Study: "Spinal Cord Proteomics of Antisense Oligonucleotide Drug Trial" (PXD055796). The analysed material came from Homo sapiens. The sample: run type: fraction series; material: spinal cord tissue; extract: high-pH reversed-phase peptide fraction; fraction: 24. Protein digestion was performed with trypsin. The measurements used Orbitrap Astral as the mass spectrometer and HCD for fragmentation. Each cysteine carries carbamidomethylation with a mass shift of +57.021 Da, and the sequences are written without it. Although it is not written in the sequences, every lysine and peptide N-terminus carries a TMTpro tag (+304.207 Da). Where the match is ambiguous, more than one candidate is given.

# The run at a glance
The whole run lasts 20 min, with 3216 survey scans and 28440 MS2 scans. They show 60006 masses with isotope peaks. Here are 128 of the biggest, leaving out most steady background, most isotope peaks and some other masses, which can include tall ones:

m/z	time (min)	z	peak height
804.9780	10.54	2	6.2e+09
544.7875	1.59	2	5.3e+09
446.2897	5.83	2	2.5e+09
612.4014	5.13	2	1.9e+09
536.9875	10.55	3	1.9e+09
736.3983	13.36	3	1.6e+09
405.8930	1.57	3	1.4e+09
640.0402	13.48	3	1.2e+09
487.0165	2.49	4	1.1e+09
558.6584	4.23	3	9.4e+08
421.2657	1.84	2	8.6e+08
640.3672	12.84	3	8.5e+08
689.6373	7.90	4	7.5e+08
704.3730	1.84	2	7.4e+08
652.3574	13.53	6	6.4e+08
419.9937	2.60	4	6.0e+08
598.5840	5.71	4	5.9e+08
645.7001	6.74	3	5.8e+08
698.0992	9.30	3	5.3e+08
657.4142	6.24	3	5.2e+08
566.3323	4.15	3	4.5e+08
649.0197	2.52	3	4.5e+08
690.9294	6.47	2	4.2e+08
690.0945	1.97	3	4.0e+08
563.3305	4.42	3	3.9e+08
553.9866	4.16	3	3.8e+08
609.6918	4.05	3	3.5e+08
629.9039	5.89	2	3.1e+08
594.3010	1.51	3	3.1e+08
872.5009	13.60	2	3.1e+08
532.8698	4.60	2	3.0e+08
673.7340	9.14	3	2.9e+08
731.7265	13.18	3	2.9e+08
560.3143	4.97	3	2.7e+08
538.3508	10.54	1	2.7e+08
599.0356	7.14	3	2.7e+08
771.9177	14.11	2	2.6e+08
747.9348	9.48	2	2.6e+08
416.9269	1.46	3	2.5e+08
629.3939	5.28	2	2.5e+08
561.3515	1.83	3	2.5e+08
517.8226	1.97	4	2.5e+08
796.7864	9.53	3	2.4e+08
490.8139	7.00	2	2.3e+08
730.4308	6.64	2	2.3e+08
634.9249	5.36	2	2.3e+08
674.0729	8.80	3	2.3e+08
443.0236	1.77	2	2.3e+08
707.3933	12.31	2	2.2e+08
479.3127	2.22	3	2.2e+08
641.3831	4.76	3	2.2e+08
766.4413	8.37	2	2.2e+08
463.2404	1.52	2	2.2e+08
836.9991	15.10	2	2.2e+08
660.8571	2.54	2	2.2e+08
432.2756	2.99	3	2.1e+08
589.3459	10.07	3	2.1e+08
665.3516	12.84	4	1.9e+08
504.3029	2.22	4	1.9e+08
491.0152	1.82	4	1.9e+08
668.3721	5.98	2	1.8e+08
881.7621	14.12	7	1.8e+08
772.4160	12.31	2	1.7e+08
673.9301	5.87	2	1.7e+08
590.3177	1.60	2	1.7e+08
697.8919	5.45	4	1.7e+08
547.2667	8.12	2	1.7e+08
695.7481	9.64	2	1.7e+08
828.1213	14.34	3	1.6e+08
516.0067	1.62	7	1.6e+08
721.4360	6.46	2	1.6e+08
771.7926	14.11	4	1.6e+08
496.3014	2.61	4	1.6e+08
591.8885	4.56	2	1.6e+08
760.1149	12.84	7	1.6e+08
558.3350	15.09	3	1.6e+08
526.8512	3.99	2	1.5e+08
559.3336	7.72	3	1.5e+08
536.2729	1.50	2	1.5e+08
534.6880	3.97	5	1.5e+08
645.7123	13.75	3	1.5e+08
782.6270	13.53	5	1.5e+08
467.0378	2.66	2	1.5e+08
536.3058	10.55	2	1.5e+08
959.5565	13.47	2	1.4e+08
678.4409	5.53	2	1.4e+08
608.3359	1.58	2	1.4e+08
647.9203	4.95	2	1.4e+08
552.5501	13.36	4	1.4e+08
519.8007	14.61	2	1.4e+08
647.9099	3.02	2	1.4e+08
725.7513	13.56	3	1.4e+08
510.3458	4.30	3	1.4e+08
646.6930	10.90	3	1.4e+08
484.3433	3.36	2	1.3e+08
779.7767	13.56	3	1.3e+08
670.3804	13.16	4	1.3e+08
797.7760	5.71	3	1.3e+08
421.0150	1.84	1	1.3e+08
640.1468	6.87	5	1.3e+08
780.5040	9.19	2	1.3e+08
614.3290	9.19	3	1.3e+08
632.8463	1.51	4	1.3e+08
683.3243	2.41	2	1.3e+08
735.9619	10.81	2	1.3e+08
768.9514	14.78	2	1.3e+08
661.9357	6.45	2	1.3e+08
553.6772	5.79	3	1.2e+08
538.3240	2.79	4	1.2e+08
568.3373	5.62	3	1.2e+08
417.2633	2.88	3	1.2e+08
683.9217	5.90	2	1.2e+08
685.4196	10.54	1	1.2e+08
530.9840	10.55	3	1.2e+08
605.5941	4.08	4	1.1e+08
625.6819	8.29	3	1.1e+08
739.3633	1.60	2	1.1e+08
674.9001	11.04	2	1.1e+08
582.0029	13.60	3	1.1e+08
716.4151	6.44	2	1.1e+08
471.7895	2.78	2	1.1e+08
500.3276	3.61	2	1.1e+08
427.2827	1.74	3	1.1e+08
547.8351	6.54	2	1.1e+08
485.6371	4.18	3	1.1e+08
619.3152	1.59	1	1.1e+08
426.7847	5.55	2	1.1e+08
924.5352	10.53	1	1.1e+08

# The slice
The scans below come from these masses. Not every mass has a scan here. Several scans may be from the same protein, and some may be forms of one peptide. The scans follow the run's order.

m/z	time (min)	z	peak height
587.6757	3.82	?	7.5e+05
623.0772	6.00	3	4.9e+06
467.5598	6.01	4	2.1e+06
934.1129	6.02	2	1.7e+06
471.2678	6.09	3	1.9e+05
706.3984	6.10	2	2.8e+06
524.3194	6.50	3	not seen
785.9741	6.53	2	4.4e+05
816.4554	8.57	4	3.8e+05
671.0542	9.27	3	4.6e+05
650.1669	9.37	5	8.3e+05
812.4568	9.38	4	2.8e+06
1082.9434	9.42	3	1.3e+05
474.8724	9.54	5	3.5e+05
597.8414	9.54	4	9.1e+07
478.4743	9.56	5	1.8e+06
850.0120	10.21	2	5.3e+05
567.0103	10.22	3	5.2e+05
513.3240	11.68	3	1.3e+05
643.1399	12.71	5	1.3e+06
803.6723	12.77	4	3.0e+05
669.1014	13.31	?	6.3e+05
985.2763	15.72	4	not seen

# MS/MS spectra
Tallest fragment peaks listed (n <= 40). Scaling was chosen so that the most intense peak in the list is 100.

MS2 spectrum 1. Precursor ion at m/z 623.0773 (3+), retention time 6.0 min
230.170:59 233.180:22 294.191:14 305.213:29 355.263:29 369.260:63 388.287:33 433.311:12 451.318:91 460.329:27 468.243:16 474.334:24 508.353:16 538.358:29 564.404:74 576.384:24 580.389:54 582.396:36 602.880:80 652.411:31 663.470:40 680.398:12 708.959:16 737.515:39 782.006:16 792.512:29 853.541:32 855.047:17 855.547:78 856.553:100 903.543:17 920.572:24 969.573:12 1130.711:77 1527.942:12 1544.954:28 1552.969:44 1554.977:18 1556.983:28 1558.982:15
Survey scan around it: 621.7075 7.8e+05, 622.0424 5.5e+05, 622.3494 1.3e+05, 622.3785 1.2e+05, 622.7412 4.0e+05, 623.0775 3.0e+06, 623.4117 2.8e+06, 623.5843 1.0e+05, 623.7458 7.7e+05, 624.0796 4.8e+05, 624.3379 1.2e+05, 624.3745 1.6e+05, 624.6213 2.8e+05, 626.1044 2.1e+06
Proposed sequence: KPIQEVLK 99%
Source protein: Alcohol dehydrogenase 1A (ADH1A, P07327) (or a close relative)
Assignments: 305.213 [cleaved tag], 369.260 [b1++], 433.311 [y1-H2O+], 451.318 [y1+], 468.243 [int. PIQE], 474.334 [b3++], 538.358 [b4++], 564.404 [y2+], 602.880 [b5++], 652.411 [b6++], 663.470 [y3+], 680.398 [int. PIQEVL], 708.959 [b7++], 737.515 [b1+], 792.512 [y4+], 903.543 [y5-NH3+], 920.572 [y5+], 1130.711 [y7+]

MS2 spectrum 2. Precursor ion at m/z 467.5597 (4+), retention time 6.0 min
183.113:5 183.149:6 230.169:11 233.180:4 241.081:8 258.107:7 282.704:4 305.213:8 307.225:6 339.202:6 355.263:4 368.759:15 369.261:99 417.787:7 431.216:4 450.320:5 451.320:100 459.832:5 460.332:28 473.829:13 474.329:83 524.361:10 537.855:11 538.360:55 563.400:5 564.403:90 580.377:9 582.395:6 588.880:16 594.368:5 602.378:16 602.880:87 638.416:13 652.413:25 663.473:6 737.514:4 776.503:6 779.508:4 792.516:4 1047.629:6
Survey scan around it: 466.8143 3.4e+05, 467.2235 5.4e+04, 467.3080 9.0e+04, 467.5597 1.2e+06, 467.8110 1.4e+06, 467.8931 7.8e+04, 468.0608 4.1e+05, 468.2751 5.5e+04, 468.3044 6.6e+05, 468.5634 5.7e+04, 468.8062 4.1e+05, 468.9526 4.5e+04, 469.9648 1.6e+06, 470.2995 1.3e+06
The same neutral mass as scan 1, in a different charge state and at about the same time. Recurring here: that scan's b3++, b4++, b5++, b6++, y1+, y2+, y3+ and y4+.
Proposed sequence: KPIQEVLK 99%
Source protein: Alcohol dehydrogenase 1A (ADH1A, P07327) (or a close relative)
Assignments: 258.107 [int. QE], 282.704 [y2++], 305.213 [cleaved tag], 339.202 [int. PIQ], 369.261 [b1++], 417.787 [b2++], 451.320 [y1+], 474.329 [b3++], 538.360 [b4++], 564.403 [y2+], 594.368 [b5-NH3++], 602.880 [b5++], 652.413 [b6++], 663.473 [y3+], 737.514 [b1+], 792.516 [y4+]

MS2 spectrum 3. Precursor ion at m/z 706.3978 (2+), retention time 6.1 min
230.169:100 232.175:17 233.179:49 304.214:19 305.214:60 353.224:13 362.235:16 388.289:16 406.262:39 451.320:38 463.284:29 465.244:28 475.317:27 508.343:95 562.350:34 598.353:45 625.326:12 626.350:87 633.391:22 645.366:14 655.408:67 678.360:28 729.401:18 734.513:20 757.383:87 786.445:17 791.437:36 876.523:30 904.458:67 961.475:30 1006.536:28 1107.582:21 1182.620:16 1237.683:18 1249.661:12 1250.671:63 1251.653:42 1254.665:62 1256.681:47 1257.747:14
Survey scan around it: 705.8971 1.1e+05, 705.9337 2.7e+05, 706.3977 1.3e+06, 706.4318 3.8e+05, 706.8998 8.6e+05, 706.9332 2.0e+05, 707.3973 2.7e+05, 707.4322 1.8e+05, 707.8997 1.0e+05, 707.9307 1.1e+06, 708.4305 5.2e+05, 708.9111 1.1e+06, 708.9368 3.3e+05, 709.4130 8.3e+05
Proposed sequence: TGYMFGK 99%
Source protein: Poly [ADP-ribose] polymerase 1 (PARP1, P09874) (or a close relative)
Assignments: 305.214 [cleaved tag], 406.262 [b1+], 451.320 [y1+], 463.284 [b2+], 508.343 [y2+], 598.353 [a3+], 626.350 [b3+], 655.408 [y3+], 757.383 [b4+], 786.445 [y4+], 904.458 [b5+], 961.475 [b6+], 1006.536 [y6+]

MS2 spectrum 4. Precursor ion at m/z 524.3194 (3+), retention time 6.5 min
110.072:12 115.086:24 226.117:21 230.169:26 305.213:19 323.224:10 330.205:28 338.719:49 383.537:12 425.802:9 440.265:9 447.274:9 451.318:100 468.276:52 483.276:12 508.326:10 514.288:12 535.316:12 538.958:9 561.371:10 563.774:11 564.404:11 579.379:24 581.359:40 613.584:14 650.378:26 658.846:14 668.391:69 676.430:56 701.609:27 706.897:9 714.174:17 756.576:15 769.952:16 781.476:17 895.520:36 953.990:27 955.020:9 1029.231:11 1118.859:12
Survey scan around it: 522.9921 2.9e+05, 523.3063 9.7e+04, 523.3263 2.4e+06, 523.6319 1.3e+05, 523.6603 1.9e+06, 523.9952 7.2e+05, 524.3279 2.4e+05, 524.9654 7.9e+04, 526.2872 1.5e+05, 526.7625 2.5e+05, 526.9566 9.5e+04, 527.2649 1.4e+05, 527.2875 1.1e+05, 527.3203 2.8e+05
Proposed sequence: YLSINPQK 99%
Source protein: Beta-centractin (ACTR1B, P42025) (or a close relative)
Assignments: 226.117 [int. PQ], 305.213 [cleaved tag], 330.205 [y3-NH3++], 338.719 [y3++], 451.318 [y1+], 468.276 [b1+], 561.371 [y2-H2O+], 579.379 [y2+], 581.359 [b2+], 650.378 [b3-H2O+], 668.391 [b3+], 676.430 [y3+], 781.476 [b4+], 895.520 [b5+]

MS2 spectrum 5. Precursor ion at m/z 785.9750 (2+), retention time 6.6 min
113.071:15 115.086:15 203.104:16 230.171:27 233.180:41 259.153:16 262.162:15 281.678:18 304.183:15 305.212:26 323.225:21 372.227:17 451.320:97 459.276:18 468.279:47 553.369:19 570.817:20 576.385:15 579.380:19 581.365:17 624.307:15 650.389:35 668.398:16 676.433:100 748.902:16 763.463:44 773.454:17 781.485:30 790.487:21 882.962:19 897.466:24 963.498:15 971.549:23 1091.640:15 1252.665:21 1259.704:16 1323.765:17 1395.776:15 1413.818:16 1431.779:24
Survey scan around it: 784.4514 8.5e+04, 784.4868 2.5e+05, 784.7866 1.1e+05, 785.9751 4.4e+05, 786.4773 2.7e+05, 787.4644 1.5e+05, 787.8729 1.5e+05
The same neutral mass as scan 4, at another charge and at about the same time. Shared peaks include that scan's b1+, b2+, b3+, b4+, y1+, y2+ and y3+.
Proposed sequence: YLSINPQK 99%
Source protein: Beta-centractin (ACTR1B, P42025) (or a close relative)
Assignments: 451.320 [y1+], 468.279 [b1+], 553.369 [a2+], 579.380 [y2+], 581.365 [b2+], 650.389 [b3-H2O+], 668.398 [b3+], 676.433 [y3+], 763.463 [b4-H2O+], 773.454 [y4-NH3+], 781.485 [b4+], 790.487 [y4+]

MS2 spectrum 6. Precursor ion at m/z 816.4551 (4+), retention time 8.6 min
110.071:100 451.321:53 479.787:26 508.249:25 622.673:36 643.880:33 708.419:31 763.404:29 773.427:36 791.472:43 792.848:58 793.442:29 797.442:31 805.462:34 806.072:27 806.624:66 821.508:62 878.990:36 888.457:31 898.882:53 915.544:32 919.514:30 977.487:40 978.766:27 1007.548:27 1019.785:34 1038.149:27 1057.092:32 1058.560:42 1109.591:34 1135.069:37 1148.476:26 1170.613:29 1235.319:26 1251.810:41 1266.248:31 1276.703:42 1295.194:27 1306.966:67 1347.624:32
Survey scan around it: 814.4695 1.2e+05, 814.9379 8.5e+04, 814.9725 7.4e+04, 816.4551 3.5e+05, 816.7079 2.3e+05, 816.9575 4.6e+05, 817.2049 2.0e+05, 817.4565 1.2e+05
Proposed sequence: PM[Oxidation]PPRPPLPNQQFGVSLQHLQEK 65%
Source protein: Rho GTPase-activating protein 1 (ARHGAP1, Q07960), if the peptide is right
Assignments: 110.071 [imm H], 451.321 [y1+], 479.787 [y5++], 508.249 [int. HLQE], 643.880 [y8++], 708.419 [y3+], 773.427 [b11++], 821.508 [y4+]

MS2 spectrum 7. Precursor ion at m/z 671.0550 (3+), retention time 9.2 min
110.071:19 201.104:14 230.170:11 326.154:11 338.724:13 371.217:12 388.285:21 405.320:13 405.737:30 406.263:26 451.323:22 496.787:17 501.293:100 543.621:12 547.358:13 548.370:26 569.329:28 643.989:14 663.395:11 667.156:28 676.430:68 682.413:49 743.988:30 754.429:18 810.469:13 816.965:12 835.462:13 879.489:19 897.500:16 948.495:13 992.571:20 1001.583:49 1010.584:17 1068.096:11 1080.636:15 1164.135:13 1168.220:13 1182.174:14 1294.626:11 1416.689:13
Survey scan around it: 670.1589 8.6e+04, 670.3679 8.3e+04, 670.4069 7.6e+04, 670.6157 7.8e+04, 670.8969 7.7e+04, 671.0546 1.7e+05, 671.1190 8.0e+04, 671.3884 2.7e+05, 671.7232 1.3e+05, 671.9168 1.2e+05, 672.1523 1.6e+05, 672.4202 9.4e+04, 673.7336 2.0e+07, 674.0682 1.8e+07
Proposed sequence: TYIQSLPPMPQK 99%
Source protein: Mitogen-activated protein kinase 11 (MAPK11, Q15759)
Assignments: 326.154 [int. PPM], 338.724 [y3++], 406.263 [b1+], 451.323 [y1+], 501.293 [y6++], 569.329 [b2+], 676.430 [y3+], 682.413 [b3+], 810.469 [b4+], 879.489 [b5-H2O+], 897.500 [b5+], 992.571 [b6-H2O+], 1001.583 [y6+], 1010.584 [b6+]

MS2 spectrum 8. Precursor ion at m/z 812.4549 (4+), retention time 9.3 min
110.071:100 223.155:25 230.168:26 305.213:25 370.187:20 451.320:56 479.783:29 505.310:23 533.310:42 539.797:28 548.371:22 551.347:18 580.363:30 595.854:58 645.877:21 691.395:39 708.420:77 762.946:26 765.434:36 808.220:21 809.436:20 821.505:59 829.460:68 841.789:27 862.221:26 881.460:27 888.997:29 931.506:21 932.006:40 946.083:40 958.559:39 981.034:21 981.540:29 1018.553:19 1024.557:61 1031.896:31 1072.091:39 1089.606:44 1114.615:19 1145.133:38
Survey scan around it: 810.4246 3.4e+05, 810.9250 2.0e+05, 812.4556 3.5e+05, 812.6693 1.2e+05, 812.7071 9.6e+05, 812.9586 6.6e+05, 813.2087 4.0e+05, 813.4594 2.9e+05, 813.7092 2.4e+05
Proposed sequence: PMPPRPPLPNQQFGVSLQHLQEK 99%
Source protein: Rho GTPase-activating protein 1 (ARHGAP1, Q07960)
Assignments: 110.071 [imm H], 305.213 [cleaved tag], 451.320 [y1+], 479.783 [y5++], 505.310 [a2+], 533.310 [b2+], 580.363 [y2+], 595.854 [b8++], 691.395 [y3-NH3+], 708.420 [y3+], 765.434 [b11++], 809.436 [b19+++], 821.505 [y4+], 829.460 [b12++], 931.506 [b14++], 932.006 [b14++ isotope], 958.559 [y5+], 981.034 [b15++], 981.540 [b15++ isotope], 1024.557 [b16++], 1072.091 [b17-H2O++], 1145.133 [b18++]

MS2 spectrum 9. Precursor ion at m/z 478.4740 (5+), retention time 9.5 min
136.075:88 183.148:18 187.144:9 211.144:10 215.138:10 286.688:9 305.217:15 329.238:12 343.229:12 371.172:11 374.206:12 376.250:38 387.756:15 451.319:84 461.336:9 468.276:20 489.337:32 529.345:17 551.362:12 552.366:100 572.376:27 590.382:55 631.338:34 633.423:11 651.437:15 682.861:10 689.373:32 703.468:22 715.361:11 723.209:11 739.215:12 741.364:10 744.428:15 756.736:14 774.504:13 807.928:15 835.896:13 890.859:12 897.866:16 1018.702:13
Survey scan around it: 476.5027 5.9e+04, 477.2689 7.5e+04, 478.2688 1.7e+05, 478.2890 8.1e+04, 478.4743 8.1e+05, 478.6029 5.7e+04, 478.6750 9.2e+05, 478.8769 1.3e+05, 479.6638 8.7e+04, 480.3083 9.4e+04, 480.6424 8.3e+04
Proposed sequence: AITIASQTNCPLYVTK 99%
Source protein: Dihydropyrimidinase-related protein 3 (DPYSL3, Q14195)
Assignments: 136.075 [imm Y], 183.148 [int. PL-CO], 187.144 [int. IT-CO], 211.144 [int. PL], 215.138 [int. IT], 371.172 [int. CPL], 374.206 [int. PLY], 376.250 [b1+], 451.319 [y1+], 461.336 [a2+], 489.337 [b2+], 552.366 [y2+], 572.376 [b3-H2O+], 590.382 [b3+], 633.423 [y3-H2O+], 651.437 [y3+], 703.468 [b4+], 774.504 [b5+], 807.928 [y11++]

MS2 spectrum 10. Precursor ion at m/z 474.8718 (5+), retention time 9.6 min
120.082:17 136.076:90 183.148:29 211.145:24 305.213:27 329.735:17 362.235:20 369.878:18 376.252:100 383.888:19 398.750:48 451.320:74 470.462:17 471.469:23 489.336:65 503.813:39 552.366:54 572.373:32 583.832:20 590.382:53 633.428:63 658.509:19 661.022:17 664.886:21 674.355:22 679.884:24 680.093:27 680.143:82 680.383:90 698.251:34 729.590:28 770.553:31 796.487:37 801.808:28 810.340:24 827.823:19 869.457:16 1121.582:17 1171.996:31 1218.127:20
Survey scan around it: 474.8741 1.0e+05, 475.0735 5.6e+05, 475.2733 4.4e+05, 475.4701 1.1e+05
Proposed sequence: none found

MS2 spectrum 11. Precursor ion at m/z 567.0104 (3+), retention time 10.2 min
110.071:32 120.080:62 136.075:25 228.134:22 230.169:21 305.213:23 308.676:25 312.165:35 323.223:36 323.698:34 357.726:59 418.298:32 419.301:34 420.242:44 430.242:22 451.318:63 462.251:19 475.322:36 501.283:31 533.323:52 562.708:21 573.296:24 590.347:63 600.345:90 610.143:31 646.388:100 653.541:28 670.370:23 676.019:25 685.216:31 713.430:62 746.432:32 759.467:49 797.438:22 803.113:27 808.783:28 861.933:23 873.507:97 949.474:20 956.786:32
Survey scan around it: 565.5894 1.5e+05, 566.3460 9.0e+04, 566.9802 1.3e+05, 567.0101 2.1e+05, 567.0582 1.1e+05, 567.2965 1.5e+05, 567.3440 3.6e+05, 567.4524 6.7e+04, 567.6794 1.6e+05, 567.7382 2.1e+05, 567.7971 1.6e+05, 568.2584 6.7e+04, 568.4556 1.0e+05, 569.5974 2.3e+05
Proposed sequence: LGNGINIIVATPGR 99%
Source protein: ATP-dependent RNA helicase DDX18 (DDX18, Q9NVP1)
Assignments: 305.213 [cleaved tag], 312.165 [y3-NH3+], 418.298 [b1+], 430.242 [y4+], 475.322 [b2+], 501.283 [y5+], 600.345 [y6+], 646.388 [b4+], 713.430 [y7+], 759.467 [b5+], 873.507 [b6+]

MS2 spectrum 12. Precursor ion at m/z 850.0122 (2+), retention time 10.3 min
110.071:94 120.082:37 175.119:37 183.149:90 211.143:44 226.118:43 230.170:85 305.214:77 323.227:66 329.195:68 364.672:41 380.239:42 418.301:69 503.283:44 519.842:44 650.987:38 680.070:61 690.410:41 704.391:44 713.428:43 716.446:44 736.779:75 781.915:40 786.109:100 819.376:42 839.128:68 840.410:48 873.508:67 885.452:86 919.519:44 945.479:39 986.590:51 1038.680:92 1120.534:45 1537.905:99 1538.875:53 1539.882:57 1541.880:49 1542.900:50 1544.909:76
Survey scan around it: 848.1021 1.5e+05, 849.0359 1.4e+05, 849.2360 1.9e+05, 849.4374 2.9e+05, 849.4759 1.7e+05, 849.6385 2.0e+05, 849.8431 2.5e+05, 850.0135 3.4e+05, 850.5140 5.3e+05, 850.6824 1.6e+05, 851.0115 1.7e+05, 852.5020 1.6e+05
The same neutral mass as scan 11, in a different charge state and at about the same time. The peaks in common include that scan's b1+, b6+ and y7+.
Proposed sequence: LGNGINIIVATPGR 90%
Source protein: ATP-dependent RNA helicase DDX18 (DDX18, Q9NVP1)
Assignments: 175.119 [y1+], 305.214 [cleaved tag], 329.195 [y3+], 418.301 [b1+], 713.428 [y7+], 873.508 [b6+], 986.590 [b7+]

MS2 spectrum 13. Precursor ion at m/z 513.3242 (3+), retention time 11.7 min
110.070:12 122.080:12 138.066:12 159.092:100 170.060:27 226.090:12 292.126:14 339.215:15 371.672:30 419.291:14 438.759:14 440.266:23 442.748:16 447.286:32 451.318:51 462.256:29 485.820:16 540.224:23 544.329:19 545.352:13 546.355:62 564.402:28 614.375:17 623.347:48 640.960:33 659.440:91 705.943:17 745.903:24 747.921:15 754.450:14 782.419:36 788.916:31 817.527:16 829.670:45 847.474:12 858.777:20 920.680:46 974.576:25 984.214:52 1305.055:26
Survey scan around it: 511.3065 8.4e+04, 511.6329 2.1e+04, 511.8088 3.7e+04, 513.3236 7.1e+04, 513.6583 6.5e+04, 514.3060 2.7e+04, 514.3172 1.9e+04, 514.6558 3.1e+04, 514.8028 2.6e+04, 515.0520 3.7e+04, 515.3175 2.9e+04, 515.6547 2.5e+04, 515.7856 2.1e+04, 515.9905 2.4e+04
Proposed sequence: AAVLWELK 98%
Source protein: Alcohol dehydrogenase 1A (ADH1A, P07327) (or a close relative)
Assignments: 159.092 [imm W], 419.291 [a2+], 440.266 [y4++], 447.286 [b2+], 451.318 [y1+], 546.355 [b3+], 564.402 [y2+], 659.440 [b4+]

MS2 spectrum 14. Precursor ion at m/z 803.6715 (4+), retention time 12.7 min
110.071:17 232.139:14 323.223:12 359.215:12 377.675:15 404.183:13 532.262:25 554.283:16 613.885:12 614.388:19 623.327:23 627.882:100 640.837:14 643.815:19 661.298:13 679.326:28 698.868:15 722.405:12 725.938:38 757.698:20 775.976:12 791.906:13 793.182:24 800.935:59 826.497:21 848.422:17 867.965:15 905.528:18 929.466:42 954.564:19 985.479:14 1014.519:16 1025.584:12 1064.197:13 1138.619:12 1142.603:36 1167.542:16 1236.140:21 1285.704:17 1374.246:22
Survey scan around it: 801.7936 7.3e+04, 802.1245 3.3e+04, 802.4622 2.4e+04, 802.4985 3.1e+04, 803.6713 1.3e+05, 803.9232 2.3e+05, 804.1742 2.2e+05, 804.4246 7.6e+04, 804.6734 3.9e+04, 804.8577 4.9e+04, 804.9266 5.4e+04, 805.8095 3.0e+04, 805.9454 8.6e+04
Proposed sequence: LLCMKPVVEETMQDIHFHYGR 90%
Source protein: Antiviral innate immune response effector IFIT1 (IFIT1, P09914)
Assignments: 110.071 [imm H], 232.139 [y2+], 532.262 [y4+], 627.882 [b5++], 679.326 [y5+], 725.938 [b7++], 929.466 [y7+]

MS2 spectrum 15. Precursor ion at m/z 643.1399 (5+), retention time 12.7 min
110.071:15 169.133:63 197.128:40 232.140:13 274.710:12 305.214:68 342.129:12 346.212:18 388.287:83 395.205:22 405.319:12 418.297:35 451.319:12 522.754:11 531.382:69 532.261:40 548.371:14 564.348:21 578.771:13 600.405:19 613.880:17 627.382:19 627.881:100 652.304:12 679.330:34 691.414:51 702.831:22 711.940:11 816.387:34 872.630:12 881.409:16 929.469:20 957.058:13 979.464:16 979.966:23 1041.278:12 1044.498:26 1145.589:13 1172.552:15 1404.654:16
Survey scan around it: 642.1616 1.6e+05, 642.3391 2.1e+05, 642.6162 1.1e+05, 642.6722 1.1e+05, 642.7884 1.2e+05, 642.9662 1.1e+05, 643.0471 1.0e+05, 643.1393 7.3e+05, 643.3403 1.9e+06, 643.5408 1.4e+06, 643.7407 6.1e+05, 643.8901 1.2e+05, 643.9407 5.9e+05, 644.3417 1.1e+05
Same neutral mass as scan 14, at another charge and at about the same time. The peaks in common include scan 14's b5++, y2+, y4+, y5+ and y7+.
Proposed sequence: LLCMKPVVEETMQDIHFHYGR 99%
Source protein: Antiviral innate immune response effector IFIT1 (IFIT1, P09914)
Assignments: 110.071 [imm H], 169.133 [int. PV-CO], 197.128 [int. PV], 232.140 [y2+], 305.214 [cleaved tag], 395.205 [y3+], 418.297 [b1+], 522.754 [y8++], 531.382 [b2+], 532.261 [y4+], 564.348 [int. MK], 627.881 [b5++], 652.304 [y10++], 679.330 [y5+], 691.414 [b3+], 702.831 [y11++], 816.387 [y6+], 881.409 [y14++], 929.469 [y7+], 979.464 [y16++], 979.966 [y16++ isotope], 1044.498 [y8+], 1172.552 [y9+], 1404.654 [y11+]

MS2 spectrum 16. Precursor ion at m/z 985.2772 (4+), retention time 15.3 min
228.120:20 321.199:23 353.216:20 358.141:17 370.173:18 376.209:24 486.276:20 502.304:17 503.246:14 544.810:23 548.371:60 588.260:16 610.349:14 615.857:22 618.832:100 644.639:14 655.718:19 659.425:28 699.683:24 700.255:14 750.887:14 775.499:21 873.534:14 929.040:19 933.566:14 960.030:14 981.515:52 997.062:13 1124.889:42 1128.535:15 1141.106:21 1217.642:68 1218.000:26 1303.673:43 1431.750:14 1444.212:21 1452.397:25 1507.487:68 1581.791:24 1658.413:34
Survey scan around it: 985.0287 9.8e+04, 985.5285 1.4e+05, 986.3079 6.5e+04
Proposed sequence: VAASASLSNMVLAPLQSMQQNQDPEVFVQPK picked at isotope +2 60%
Source protein: mRNA-decapping enzyme 1A (DCP1A, Q9NPI6), if the peptide is right
Assignments: 548.371 [y2+], 615.857 [y8-NH3++], 775.499 [y4+]

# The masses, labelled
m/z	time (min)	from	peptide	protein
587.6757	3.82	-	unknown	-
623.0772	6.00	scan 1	KPIQEVLK	ADH1A (or a close relative)
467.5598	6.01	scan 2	KPIQEVLK	ADH1A (or a close relative)
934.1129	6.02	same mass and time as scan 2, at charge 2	KPIQEVLK	ADH1A (or a close relative)
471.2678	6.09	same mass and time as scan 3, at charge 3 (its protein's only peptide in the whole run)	TGYMFGK	PARP1 (or a close relative) (rests on one peptide)
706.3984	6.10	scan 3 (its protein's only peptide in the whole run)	TGYMFGK	PARP1 (or a close relative) (rests on one peptide)
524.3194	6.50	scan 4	YLSINPQK	ACTR1B (or a close relative)
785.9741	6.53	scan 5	YLSINPQK	ACTR1B (or a close relative)
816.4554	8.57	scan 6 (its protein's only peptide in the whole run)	PM[Oxidation]PPRPPLPNQQFGVSLQHLQEK (uncertain)	ARHGAP1, if the peptide is right (rests on one peptide)
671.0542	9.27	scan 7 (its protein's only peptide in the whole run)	TYIQSLPPMPQK	MAPK11 (rests on one peptide)
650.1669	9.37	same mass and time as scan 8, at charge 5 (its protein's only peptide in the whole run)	PMPPRPPLPNQQFGVSLQHLQEK	ARHGAP1 (rests on one peptide)
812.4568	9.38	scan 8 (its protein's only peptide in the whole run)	PMPPRPPLPNQQFGVSLQHLQEK	ARHGAP1 (rests on one peptide)
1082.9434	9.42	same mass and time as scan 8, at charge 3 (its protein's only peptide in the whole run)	PMPPRPPLPNQQFGVSLQHLQEK	ARHGAP1 (rests on one peptide)
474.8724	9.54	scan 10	unknown	-
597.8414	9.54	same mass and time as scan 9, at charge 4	AITIASQTNCPLYVTK	DPYSL3
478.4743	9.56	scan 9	AITIASQTNCPLYVTK	DPYSL3
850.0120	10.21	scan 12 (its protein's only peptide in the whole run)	LGNGINIIVATPGR	DDX18 (rests on one peptide)
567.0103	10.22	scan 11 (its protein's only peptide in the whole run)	LGNGINIIVATPGR	DDX18 (rests on one peptide)
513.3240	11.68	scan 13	AAVLWELK	ADH1A (or a close relative)
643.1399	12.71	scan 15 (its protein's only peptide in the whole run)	LLCMKPVVEETMQDIHFHYGR	IFIT1 (rests on one peptide)
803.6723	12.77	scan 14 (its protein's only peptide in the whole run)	LLCMKPVVEETMQDIHFHYGR	IFIT1 (rests on one peptide)
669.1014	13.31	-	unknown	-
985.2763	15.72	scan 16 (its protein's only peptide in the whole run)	VAASASLSNMVLAPLQSMQQNQDPEVFVQPK picked at isotope +2 (uncertain)	DCP1A, if the peptide is right (rests on one peptide)

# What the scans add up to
- Scans 1, 2 and 13: 2 peptides of Alcohol dehydrogenase 1A (ADH1A, P07327). These scans cover residues 12-19 and 249-256 of its 375 residues. Each could also come from a close relative.